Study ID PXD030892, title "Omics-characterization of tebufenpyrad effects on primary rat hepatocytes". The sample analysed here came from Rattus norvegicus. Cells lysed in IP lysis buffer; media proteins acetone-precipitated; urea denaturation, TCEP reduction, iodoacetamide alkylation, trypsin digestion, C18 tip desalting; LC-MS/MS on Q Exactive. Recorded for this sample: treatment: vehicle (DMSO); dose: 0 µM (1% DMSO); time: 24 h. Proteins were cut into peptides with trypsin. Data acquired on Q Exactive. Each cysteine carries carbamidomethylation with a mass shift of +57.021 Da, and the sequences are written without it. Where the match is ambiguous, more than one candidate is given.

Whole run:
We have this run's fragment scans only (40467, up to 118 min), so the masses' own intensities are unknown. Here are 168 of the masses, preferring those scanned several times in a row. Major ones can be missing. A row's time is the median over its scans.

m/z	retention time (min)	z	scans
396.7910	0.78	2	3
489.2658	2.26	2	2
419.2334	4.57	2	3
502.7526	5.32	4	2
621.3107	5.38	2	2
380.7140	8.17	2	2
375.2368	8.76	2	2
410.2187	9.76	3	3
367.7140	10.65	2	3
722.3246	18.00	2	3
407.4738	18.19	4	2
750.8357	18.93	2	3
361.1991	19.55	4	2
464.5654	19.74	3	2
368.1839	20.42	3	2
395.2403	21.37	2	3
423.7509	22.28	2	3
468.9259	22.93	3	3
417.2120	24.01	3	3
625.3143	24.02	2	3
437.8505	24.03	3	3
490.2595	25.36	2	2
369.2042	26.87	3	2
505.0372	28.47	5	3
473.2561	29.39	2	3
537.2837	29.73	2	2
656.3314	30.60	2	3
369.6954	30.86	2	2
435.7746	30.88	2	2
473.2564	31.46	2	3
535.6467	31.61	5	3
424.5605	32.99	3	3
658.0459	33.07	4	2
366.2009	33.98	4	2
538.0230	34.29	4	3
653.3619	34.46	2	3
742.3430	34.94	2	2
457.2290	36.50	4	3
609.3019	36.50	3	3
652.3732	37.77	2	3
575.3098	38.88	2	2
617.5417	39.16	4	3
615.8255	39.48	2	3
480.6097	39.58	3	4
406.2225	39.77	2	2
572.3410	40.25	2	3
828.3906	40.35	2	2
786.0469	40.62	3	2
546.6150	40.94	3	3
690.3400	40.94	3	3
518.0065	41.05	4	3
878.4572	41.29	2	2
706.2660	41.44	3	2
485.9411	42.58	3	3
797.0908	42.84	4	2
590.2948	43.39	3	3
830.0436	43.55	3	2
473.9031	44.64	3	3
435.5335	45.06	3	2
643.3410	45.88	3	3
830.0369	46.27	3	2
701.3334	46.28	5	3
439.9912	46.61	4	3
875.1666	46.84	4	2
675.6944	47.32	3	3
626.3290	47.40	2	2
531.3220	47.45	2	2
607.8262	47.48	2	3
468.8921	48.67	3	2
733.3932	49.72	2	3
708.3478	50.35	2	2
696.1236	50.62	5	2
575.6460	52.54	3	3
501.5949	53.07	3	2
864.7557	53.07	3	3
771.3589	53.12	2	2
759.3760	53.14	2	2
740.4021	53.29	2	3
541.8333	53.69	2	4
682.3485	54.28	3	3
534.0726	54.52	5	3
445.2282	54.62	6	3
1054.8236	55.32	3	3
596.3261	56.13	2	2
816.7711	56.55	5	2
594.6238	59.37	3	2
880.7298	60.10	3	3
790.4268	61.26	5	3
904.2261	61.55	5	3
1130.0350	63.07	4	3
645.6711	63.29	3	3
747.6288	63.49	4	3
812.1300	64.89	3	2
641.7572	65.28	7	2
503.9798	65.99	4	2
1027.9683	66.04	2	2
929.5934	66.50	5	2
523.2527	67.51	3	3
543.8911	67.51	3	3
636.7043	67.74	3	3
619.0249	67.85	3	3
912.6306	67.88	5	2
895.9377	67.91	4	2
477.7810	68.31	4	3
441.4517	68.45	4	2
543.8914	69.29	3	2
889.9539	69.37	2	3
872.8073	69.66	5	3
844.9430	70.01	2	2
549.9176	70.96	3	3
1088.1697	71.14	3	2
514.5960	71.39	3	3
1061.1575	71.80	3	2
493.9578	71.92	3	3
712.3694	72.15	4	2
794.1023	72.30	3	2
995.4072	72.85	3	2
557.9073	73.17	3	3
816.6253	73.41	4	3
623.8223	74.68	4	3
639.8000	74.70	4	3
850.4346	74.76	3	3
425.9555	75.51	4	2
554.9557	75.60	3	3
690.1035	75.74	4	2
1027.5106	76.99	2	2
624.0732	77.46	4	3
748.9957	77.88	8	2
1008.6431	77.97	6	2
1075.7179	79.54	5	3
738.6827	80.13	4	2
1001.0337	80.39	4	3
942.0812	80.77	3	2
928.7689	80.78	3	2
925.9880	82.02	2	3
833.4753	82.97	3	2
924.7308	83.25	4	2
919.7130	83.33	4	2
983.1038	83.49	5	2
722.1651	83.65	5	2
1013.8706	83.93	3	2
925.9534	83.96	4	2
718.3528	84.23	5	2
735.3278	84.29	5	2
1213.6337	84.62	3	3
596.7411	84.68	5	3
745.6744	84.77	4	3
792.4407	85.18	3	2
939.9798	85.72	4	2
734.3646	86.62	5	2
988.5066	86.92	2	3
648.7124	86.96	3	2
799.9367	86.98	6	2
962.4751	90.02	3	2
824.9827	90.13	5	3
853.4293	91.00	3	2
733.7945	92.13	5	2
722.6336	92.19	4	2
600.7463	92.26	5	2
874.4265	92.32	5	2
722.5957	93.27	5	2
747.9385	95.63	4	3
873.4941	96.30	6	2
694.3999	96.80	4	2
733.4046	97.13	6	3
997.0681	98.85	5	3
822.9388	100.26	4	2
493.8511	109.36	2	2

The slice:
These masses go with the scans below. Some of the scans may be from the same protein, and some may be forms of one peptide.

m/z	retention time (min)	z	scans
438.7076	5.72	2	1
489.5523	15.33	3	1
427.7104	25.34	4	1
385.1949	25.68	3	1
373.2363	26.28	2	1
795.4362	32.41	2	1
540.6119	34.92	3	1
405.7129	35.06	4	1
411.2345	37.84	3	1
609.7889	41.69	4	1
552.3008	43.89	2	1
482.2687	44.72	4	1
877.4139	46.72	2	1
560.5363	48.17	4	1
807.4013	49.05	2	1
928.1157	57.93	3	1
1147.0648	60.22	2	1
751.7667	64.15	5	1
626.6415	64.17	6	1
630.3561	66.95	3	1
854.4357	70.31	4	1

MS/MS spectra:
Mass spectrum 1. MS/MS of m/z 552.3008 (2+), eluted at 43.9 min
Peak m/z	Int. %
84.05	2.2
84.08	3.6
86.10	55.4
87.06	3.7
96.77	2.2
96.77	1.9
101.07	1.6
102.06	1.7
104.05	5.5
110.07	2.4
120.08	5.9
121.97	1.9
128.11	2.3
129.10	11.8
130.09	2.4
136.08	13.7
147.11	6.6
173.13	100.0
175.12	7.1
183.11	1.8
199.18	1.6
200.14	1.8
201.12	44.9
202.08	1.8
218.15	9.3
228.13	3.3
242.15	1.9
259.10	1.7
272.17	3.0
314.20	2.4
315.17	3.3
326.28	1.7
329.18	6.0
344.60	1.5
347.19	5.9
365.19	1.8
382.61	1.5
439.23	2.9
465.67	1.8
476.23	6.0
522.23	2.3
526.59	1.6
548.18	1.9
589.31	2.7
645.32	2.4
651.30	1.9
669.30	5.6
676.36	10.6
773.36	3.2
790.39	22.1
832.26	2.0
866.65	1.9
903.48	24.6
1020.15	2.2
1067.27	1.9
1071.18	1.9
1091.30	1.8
Ion assignments:
- 147.11: y_1 +K
- 218.15: y_2 +A
- 347.19: y_3 +E
- 476.23: y_4 +E
- 589.31: y_5 +L
- 676.36: y_6 +S
- 790.39: y_7 +N
- 903.48: y_8 +L
- 201.12: b_2 +SL
- 314.20: b_3 +L
- 129.10: y_1-H2O
- 130.09: y_1-NH3
- 200.14: y_2-H2O
- 329.18: y_3-H2O
- 773.36: y_7-NH3
- 183.11: b_2-H2O
- 173.13: a_2
- 202.08: NS internal
- 228.13: LN internal
- 315.17: LNS internal
- 84.05: immonium E-H2O
- 84.08: immonium K-NH3
- 86.10: immonium L/I
- 87.06: immonium N
- 102.06: immonium E
Interpretation: SLLNSLEEAK
Conf.: confident
From: Clusterin (Clu, P05371)

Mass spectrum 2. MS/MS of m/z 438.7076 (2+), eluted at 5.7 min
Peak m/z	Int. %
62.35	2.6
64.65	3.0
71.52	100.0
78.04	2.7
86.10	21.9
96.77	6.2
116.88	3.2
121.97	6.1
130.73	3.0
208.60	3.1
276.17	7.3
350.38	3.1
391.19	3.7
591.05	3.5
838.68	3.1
Ion assignments:
- 276.17: y_2 +TR
- 391.19: y_3 +D
- 86.10: immonium L/I
Interpretation: EGALDDTR
Conf.: fairly confident
From: Clusterin (Clu, P05371)

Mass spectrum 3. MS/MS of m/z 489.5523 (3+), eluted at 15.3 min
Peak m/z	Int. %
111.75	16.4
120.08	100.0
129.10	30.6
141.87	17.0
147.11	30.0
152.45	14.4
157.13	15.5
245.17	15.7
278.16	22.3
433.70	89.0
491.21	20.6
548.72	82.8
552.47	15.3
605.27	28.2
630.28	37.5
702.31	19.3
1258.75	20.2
Ion assignments:
- 147.11: y_1 +K
- 278.16: y_2 +M
- 433.70: y_7++
- 491.21: y_8++ +D
- 548.72: y_9++ +D
- 605.27: y_10++ +L
- 129.10: y_1-H2O
Interpretation: EGALDDTRDSEMK
Conf.: confident
From: Clusterin (Clu, P05371)

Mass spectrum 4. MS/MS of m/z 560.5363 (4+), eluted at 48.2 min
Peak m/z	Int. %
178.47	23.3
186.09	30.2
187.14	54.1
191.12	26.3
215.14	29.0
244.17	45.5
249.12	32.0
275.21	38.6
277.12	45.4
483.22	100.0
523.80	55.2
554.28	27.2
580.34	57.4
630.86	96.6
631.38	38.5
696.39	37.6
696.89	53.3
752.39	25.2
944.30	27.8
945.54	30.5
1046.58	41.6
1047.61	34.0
Ion assignments:
- 275.21: y_2 +KK
- 945.54: y_8
- 1046.58: y_9 +T
- 523.80: y_9++
- 580.34: y_10++ +L
- 630.86: y_11++ +T
- 696.39: y_12++ +M
- 752.39: y_13-NH3++
- 483.22: b_5-H2O
- 249.12: FE-CO internal
- 277.12: FE internal
- 696.89: y_12++ isotope
Interpretation: ESVNAAFEMTLTEGNKLEKK
Conf.: fairly confident
From: Enoyl-CoA hydratase, mitochondrial (Echs1, P14604)

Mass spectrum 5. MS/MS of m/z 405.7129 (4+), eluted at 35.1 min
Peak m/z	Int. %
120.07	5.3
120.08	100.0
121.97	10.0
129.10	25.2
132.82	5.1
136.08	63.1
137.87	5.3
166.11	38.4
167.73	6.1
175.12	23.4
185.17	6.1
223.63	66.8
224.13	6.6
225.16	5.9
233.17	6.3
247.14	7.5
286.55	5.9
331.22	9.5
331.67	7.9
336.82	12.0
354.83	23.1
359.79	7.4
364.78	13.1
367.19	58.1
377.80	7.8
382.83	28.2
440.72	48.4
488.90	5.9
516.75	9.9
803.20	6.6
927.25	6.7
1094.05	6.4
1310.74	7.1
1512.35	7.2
Ion assignments:
- 175.12: y_1 +R
- 331.22: y_2 +R
- 166.11: y_2++
- 223.63: y_3++ +D
- 331.67: y_5++ +TD
- 367.19: y_6++ +A
- 440.72: y_7++ +F
- 225.16: b_2-NH3
- 120.08: immonium F
- 136.08: immonium Y
Interpretation: KLFYSTFATDDRR
Conf.: fairly confident
From: Enoyl-CoA hydratase, mitochondrial (Echs1, P14604)

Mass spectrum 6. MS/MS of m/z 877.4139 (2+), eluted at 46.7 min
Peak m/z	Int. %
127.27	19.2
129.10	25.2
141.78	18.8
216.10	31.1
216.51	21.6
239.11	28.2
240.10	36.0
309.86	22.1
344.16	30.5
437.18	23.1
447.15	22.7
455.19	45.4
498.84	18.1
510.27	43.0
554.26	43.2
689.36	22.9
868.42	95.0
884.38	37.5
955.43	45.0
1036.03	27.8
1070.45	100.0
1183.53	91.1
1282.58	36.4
Ion assignments:
- 510.27: y_4
- 884.38: y_7 +MQD
- 955.43: y_8 +A
- 1070.45: y_9 +D
- 1183.53: y_10 +L
- 344.16: b_3 +QQS
- 239.11: b_2-H2O
- 240.10: b_2-NH3
- 455.19: b_4-NH3
- 554.26: b_5-NH3
- 868.42: prec-H2O++
- 216.10: QS internal
Interpretation: QQSQVLDAMQDSFTR
Conf.: fairly confident
From: Clusterin (Clu, P05371)

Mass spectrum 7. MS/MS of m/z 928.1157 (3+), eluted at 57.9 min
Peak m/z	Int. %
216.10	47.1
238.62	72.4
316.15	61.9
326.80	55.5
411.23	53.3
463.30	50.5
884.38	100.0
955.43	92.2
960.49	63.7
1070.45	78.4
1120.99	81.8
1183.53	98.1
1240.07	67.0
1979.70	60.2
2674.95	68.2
Compared with scan 6, the neutral mass is about 1028.51 Da heavier. The peaks in common include that scan's y_7, y_8, y_9 and y_10.
Ion assignments:
- 884.38: y_7
- 955.43: y_8 +A
- 1070.45: y_9 +D
- 1183.53: y_10 +L
- 1120.99: y_19++
- 316.15: b_3 +IDS
- 411.23: b_4-H2O
- 216.10: QS internal
Interpretation: IDSLLESDRQQSQVLDAMQDSFTR
Conf.: tentative
From: Clusterin (Clu, P05371), if the peptide is right

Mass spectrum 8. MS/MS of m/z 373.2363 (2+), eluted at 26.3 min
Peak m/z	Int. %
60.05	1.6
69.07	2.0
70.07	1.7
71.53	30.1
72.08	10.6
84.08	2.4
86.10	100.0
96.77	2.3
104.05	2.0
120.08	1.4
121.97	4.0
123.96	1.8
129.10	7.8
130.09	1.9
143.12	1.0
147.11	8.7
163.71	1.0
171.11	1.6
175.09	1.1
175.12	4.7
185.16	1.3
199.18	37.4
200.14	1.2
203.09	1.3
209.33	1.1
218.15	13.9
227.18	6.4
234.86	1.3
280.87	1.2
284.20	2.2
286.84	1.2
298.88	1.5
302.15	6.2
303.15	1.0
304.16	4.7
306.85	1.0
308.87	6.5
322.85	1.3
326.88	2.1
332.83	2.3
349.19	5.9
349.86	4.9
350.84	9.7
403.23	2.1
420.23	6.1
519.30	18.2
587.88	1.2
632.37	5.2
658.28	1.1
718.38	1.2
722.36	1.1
Ion assignments:
- 147.11: y_1 +K
- 218.15: y_2 +A
- 349.19: y_3 +M
- 420.23: y_4 +A
- 519.30: y_5 +V
- 632.37: y_6 +I
- 227.18: b_2 +II
- 129.10: y_1-H2O
- 130.09: y_1-NH3
- 200.14: y_2-H2O
- 199.18: a_2
- 143.12: VA-CO internal
- 171.11: VA internal
- 175.09: AM-CO internal
- 203.09: AM internal
- 284.20: IVA internal
- 302.15: VAM internal
- 72.08: immonium V
- 84.08: immonium K-NH3
- 86.10: immonium L/I
- 104.05: immonium M
Interpretation: IIVAMAK
Conf.: confident
From: Enoyl-CoA hydratase, mitochondrial (Echs1, P14604)

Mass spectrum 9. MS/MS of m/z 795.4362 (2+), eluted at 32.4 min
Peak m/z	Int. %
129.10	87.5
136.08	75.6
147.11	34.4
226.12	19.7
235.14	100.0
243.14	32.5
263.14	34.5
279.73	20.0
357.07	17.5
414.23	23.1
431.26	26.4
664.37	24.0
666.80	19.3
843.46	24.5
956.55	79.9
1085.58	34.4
Ion assignments:
- 147.11: y_1 +K
- 431.26: y_4 +QGV
- 843.46: y_8
- 956.55: y_9 +I
- 1085.58: y_10 +E
- 664.37: y_12++ +NK
- 263.14: b_2 +YV
- 129.10: y_1-H2O
- 414.23: y_4-NH3
- 235.14: a_2
- 243.14: NK internal
- 136.08: immonium Y
Interpretation: YVNKEIQNAVQGVK
Conf.: fairly confident
From: Clusterin (Clu, P05371)

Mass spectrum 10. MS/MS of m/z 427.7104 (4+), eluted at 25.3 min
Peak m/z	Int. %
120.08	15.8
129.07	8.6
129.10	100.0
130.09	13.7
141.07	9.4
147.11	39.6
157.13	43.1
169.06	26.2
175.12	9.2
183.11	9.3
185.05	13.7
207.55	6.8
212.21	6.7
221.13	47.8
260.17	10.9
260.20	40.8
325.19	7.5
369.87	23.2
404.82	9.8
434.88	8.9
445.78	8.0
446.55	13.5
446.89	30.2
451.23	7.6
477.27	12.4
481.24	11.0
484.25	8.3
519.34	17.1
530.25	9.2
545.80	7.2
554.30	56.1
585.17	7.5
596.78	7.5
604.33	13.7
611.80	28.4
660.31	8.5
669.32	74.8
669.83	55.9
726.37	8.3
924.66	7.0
Compared with scan 3, this peptide measures about 241.18 Da heavier. Shared peaks include scan 3's y_1. Moved by the same mass, divided by the ion's charge: that scan's y_2 to 519.34 (y_4 here), y_7++ to 554.30 (y_9++ here), y_8++ to 611.80 (y_10++ here), y_9++ to 669.32 (y_11++ here).
Ion assignments:
- 147.11: y_1 +K
- 260.20: y_2 +L
- 519.34: y_4 +MK
- 260.17: y_4++
- 554.30: y_9++
- 369.87: y_9+++
- 611.80: y_10++ +D
- 669.32: y_11++ +D
- 446.55: y_11+++
- 484.25: y_12+++ +L
- 129.10: y_1-H2O
- 130.09: y_1-NH3
- 660.31: y_11-H2O++
- 169.06: b_2-H2O
- 129.07: GA internal
Interpretation: EGALDDTRDSEMKLK
Conf.: confident
From: Clusterin (Clu, P05371)

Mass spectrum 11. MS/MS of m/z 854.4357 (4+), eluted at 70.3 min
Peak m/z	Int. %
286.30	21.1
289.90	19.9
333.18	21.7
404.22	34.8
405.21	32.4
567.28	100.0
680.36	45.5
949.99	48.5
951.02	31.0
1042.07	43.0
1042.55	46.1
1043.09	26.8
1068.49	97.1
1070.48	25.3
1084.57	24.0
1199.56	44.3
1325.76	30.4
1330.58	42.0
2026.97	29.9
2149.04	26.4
Ion assignments:
- 333.18: y_3 +GEK
- 404.22: y_4 +A
- 567.28: y_5 +Y
- 680.36: y_6 +I
- 1068.49: y_9 +CDI
- 1199.56: y_10 +M
- 1330.58: y_11 +M
- 949.99: b_19++
- 1042.07: b_21++ +LA
- 405.21: GYAL internal
Interpretation: IKKPVIAAVNGYALGGGCELAMMCDIIYAGEK via the M+2 peak
Conf.: fairly confident
From: Enoyl-CoA hydratase, mitochondrial (Echs1, P14604)

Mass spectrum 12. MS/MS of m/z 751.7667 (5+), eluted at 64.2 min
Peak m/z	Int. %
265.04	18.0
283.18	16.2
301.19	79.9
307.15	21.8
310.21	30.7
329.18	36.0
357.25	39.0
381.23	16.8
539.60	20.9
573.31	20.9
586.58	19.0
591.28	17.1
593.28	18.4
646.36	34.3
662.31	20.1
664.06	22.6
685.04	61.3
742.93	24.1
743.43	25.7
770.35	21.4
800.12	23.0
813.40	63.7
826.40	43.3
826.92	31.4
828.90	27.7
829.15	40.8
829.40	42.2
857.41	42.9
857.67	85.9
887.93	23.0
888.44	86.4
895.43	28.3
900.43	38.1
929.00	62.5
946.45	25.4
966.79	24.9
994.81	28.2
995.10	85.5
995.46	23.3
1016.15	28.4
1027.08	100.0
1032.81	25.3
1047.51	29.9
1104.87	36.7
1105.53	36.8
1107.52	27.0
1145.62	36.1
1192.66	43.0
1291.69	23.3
Ion assignments:
- 381.23: y_3 +PHK
- 813.40: y_7
- 900.43: y_8 +S
- 1047.51: y_9 +F
- 887.93: y_15++
- 994.81: y_24+++
- 329.18: b_4
- 301.19: a_4
- 888.44: y_15++ isotope
Interpretation: ASGIIDTLFQDRFFTHEPQDIHHFSPMGFPHK via the M+2 peak
Conf.: tentative
Lower-ranked matches: ASGIIDTLFQ[Deamidated]DRFFTHEPQDIHHFSPMGFPHK via the M+1 peak (doubtful)
The extra dalton could be deamidation or an isotope peak.
From: Clusterin (Clu, P05371), if the peptide is right

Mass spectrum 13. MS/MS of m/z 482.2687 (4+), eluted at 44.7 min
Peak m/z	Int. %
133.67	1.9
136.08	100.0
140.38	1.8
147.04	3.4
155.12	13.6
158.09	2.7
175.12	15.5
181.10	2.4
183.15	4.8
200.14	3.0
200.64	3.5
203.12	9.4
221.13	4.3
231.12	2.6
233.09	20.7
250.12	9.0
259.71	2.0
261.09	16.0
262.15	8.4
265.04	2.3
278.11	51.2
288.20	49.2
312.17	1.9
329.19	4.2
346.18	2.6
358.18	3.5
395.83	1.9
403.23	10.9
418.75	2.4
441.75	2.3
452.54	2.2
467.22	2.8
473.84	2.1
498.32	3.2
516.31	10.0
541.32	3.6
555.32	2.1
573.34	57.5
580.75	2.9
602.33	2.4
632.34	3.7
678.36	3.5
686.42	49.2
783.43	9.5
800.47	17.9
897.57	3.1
Ion assignments:
- 175.12: y_1 +R
- 288.20: y_2 +L
- 403.23: y_3 +D
- 516.31: y_4 +L
- 573.34: y_5 +G
- 686.42: y_6 +L
- 800.47: y_7 +N
- 158.09: y_1-NH3
- 783.43: y_7-NH3
- 250.12: YN-CO internal
- 278.11: YN internal
- 329.19: RTA internal
- 136.08: immonium Y
Interpretation: QIMRTAMKYNLGLDLR via the M+3 peak
Conf.: fairly confident
From: Glutamate dehydrogenase 1, mitochondrial (Glud1, P10860)

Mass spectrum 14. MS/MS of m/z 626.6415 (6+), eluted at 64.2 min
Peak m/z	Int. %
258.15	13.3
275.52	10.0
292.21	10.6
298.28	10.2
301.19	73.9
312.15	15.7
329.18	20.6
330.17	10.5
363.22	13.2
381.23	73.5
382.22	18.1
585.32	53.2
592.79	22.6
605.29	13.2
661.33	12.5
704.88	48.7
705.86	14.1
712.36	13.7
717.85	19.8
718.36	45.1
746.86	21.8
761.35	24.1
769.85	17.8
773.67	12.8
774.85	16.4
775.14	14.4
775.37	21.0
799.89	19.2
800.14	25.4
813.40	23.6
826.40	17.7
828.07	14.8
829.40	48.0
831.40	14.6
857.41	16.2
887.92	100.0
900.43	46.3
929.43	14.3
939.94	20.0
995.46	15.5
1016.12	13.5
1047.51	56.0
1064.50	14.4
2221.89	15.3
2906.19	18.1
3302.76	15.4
Ion assignments:
- 381.23: y_3 +PHK
- 585.32: y_5 +GF
- 813.40: y_7 +PM
- 900.43: y_8 +S
- 1047.51: y_9 +F
- 592.79: y_10++ +H
- 661.33: y_11++ +H
- 717.85: y_12++ +I
- 775.37: y_13++ +D
- 887.92: y_15++ +PQ
- 329.18: b_4
- 363.22: y_3-H2O
- 301.19: a_4
- 258.15: SGI internal
- 312.15: IDT-H2O internal
- 330.17: IDT internal
Interpretation: ASGIIDTLFQDRFFTHEPQDIHHFSPMGFPHK via the M+2 peak
Conf.: fairly confident
From: Clusterin (Clu, P05371)

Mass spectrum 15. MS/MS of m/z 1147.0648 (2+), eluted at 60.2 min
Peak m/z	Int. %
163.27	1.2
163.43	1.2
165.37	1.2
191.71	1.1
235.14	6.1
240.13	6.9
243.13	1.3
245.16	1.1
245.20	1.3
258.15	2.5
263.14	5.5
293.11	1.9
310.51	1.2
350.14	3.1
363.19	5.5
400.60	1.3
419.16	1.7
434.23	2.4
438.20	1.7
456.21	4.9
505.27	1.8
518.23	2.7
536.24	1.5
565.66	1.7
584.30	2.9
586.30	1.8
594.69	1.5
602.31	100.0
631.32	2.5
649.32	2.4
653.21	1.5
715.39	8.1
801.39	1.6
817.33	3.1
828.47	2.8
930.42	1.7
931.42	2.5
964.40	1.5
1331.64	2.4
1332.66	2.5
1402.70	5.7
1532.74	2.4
Ion assignments:
- 363.19: y_3 +SEK
- 434.23: y_4 +A
- 505.27: y_5 +A
- 602.31: y_6 +P
- 715.39: y_7 +I
- 828.47: y_8 +L
- 1331.64: y_12
- 1402.70: y_13 +A
- 263.14: b_2 +VY
- 536.24: b_5 +EGS
- 649.32: b_6 +I
- 258.15: y_2-H2O
- 584.30: y_6-H2O
- 518.23: b_5-H2O
- 631.32: b_6-H2O
- 235.14: a_2
- 240.13: PAA internal
- 243.13: LE internal
- 293.11: YE internal
- 350.14: YEG internal
- 456.21: PAASE internal
- 1332.66: y_12 isotope
Interpretation: VYEGSILEADCDILIPAASEK
Conf.: confident
From: Glutamate dehydrogenase 1, mitochondrial (Glud1, P10860)

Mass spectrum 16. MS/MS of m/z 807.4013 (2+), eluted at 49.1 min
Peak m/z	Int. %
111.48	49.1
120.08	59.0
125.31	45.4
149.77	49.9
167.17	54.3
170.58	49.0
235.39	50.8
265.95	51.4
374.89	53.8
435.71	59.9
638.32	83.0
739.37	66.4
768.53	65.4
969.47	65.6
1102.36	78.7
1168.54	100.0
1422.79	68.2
Ion assignments:
- 638.32: y_5
- 739.37: y_6 +T
- 969.47: y_8 +MV
- 120.08: immonium F
Interpretation: FGIQAQMVTTDFQK
Conf.: tentative
From: Proteasome subunit beta type-3 (Psmb3, P40112), if the peptide is right

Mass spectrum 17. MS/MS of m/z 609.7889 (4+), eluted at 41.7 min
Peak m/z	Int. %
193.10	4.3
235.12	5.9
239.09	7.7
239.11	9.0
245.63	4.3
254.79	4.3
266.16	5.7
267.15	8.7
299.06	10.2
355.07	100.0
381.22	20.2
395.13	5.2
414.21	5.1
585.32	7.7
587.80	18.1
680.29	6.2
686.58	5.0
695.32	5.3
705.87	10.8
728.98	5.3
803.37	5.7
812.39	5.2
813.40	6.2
Ion assignments:
- 381.22: y_3 +PHK
- 585.32: y_5 +GF
- 813.40: y_7 +PM
- 695.32: b_11++
- 812.39: b_13++ +FS
- 803.37: b_13-H2O++
- 267.15: a_2
Interpretation: FFTHEPQDIHHFSPMGFPHK
Conf.: tentative
From: Clusterin (Clu, P05371), if the peptide is right

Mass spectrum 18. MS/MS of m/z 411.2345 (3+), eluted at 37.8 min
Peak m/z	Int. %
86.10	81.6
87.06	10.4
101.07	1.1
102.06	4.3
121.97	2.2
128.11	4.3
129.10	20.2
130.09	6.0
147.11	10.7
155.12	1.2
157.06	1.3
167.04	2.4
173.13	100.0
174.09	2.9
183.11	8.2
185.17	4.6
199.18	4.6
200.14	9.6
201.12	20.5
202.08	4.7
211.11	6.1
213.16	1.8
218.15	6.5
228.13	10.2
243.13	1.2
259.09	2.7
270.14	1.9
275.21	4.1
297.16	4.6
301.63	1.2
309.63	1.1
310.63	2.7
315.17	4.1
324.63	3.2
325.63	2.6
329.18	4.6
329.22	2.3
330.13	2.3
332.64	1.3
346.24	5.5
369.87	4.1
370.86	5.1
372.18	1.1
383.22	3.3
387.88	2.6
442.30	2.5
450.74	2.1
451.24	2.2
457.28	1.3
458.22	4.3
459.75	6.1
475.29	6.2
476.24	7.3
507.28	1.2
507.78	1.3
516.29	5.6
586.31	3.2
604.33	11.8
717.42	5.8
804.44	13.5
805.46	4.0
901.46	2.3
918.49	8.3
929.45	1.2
Against scan 1, this peptide measures about 128.09 Da heavier. The peaks in common include that scan's b_2 and y_1. Moved by the same mass: that scan's y_2 to 346.24 (y_3 here), y_3 to 475.29 (y_4 here), y_4 to 604.33 (y_5 here), y_5 to 717.42 (y_6 here), y_6 to 804.44 (y_7 here).
Ion assignments:
- 147.11: y_1 +K
- 275.21: y_2 +K
- 346.24: y_3 +A
- 475.29: y_4 +E
- 604.33: y_5 +E
- 717.42: y_6 +L
- 804.44: y_7 +S
- 918.49: y_8 +N
- 459.75: y_8++
- 516.29: y_9++ +L
- 201.12: b_2 +SL
- 129.10: y_1-H2O
- 130.09: y_1-NH3
- 329.22: y_3-NH3
- 457.28: y_4-H2O
- 586.31: y_5-H2O
- 901.46: y_8-NH3
- 450.74: y_8-H2O++
- 451.24: y_8-NH3++
- 507.28: y_9-H2O++
- 507.78: y_9-NH3++
- 183.11: b_2-H2O
- 173.13: a_2
- 174.09: NS-CO internal
- 200.14: AK internal
- 202.08: NS internal
- 228.13: LN internal
- 243.13: LE internal
- 259.09: EE internal
- 297.16: LNS-H2O internal
- 315.17: LNS internal
- 329.18: EAK internal
- 330.13: EEA internal
- 458.22: EEAK internal
- 86.10: immonium L/I
- 87.06: immonium N
- 102.06: immonium E
Interpretation: SLLNSLEEAKK
Conf.: confident
From: Clusterin (Clu, P05371)

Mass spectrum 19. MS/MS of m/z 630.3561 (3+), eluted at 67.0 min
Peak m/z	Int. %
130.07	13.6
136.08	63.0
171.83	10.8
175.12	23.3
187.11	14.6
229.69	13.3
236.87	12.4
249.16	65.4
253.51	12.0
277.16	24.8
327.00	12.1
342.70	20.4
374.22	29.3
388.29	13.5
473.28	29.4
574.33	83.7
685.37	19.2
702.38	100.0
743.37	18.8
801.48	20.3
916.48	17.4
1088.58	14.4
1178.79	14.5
Ion assignments:
- 175.12: y_1 +R
- 374.22: y_3 +AQ
- 473.28: y_4 +V
- 574.33: y_5 +T
- 702.38: y_6 +Q
- 916.48: y_8 +DV
- 1088.58: y_10 +AT
- 277.16: b_2 +LY
- 801.48: b_8
- 685.37: y_6-NH3
- 342.70: y_6-H2O++
- 249.16: a_2
- 136.08: immonium Y
Interpretation: LYIGLAGLATDVQTVAQR
Conf.: fairly confident
From: Proteasome subunit beta type-3 (Psmb3, P40112)

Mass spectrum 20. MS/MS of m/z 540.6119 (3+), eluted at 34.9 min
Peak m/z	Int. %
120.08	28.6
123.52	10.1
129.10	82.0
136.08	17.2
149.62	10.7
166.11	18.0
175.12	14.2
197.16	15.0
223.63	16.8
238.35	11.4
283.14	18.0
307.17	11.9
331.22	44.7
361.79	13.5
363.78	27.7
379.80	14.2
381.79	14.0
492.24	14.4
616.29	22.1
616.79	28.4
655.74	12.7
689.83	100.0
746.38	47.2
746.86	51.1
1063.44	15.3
Same neutral mass as scan 5, at another charge and at about the same time. Shared peaks include that scan's y_1, y_2, y_2++ and y_3++.
Ion assignments:
- 175.12: y_1 +R
- 331.22: y_2 +R
- 166.11: y_2++
- 223.63: y_3++ +D
- 616.29: y_10++
- 689.83: y_11++ +F
- 746.38: y_12++ +L
- 120.08: immonium F
- 136.08: immonium Y
Interpretation: KLFYSTFATDDRR
Conf.: confident
From: Enoyl-CoA hydratase, mitochondrial (Echs1, P14604)

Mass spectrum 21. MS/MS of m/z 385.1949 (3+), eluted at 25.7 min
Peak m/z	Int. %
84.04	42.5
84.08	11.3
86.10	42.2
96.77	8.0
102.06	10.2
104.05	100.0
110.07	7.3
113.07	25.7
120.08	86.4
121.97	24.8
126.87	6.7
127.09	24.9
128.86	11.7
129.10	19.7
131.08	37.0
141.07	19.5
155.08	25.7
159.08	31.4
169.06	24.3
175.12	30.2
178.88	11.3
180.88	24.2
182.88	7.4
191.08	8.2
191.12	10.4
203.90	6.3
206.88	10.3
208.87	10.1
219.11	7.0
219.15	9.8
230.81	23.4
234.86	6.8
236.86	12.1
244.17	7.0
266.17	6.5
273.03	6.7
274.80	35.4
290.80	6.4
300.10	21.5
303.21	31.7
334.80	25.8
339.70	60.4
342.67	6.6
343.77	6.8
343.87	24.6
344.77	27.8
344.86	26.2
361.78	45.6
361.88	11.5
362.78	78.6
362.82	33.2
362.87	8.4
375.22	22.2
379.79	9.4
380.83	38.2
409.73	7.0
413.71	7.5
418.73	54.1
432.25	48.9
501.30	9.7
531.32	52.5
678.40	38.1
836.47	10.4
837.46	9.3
Ion assignments:
- 175.12: y_1 +R
- 303.21: y_2 +K
- 432.25: y_3 +E
- 531.32: y_4 +V
- 266.17: y_4++
- 678.40: y_5 +F
- 339.70: y_5++
- 375.22: y_6++ +A
- 836.47: y_7 +S
- 418.73: y_7++
- 409.73: y_7-H2O++
- 169.06: b_2-H2O
- 300.10: b_3-H2O
- 102.06: a_1
- 159.08: a_2
- 191.12: AF-CO internal
- 219.11: AF internal
- 84.04: immonium E-H2O
- 84.08: immonium K-NH3
- 104.05: immonium M
- 120.08: immonium F
Interpretation: EGMSAFVEKR
Conf.: confident
From: Enoyl-CoA hydratase, mitochondrial (Echs1, P14604)

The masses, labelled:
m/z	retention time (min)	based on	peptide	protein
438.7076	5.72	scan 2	EGALDDTR	Clu
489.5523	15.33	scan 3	EGALDDTRDSEMK	Clu
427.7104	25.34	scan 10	EGALDDTRDSEMKLK	Clu
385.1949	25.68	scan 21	EGMSAFVEKR	Echs1
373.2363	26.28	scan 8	IIVAMAK	Echs1
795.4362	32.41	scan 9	YVNKEIQNAVQGVK	Clu
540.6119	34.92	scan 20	KLFYSTFATDDRR	Echs1
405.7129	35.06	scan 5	KLFYSTFATDDRR	Echs1
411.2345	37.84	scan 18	SLLNSLEEAKK	Clu
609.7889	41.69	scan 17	FFTHEPQDIHHFSPMGFPHK (uncertain)	Clu, if the peptide is right
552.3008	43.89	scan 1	SLLNSLEEAK	Clu
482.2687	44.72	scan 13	QIMRTAMKYNLGLDLR via the M+3 peak	Glud1
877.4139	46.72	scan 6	QQSQVLDAMQDSFTR	Clu
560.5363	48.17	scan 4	ESVNAAFEMTLTEGNKLEKK	Echs1
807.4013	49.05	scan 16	FGIQAQMVTTDFQK (uncertain)	Psmb3, if the peptide is right
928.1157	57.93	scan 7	IDSLLESDRQQSQVLDAMQDSFTR (uncertain)	Clu, if the peptide is right
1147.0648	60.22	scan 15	VYEGSILEADCDILIPAASEK	Glud1
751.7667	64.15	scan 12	ASGIIDTLFQDRFFTHEPQDIHHFSPMGFPHK via the M+2 peak (uncertain)	Clu, if the peptide is right
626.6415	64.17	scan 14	ASGIIDTLFQDRFFTHEPQDIHHFSPMGFPHK via the M+2 peak	Clu
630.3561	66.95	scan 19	LYIGLAGLATDVQTVAQR	Psmb3
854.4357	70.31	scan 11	IKKPVIAAVNGYALGGGCELAMMCDIIYAGEK via the M+2 peak	Echs1

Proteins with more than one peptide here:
- Scans 1, 2, 3, 6, 9, 10, 14 and 18: 8 peptides of Clusterin (Clu, P05371). These scans cover residues 40-53, 68-78, 81-95 and 167-213 of its 447 residues. Scans 7, 12 and 17 may belong here too.
- Scans 4, 5, 8, 11, 20 and 21: 5 peptides of Enoyl-CoA hydratase, mitochondrial (Echs1, P14604). These scans cover residues 126-157 and 235-283 of its 290 residues.
- Scans 13 and 15: 2 peptides of Glutamate dehydrogenase 1, mitochondrial (Glud1, P10860). These scans cover residues 366-386 and 520-535 of its 558 residues.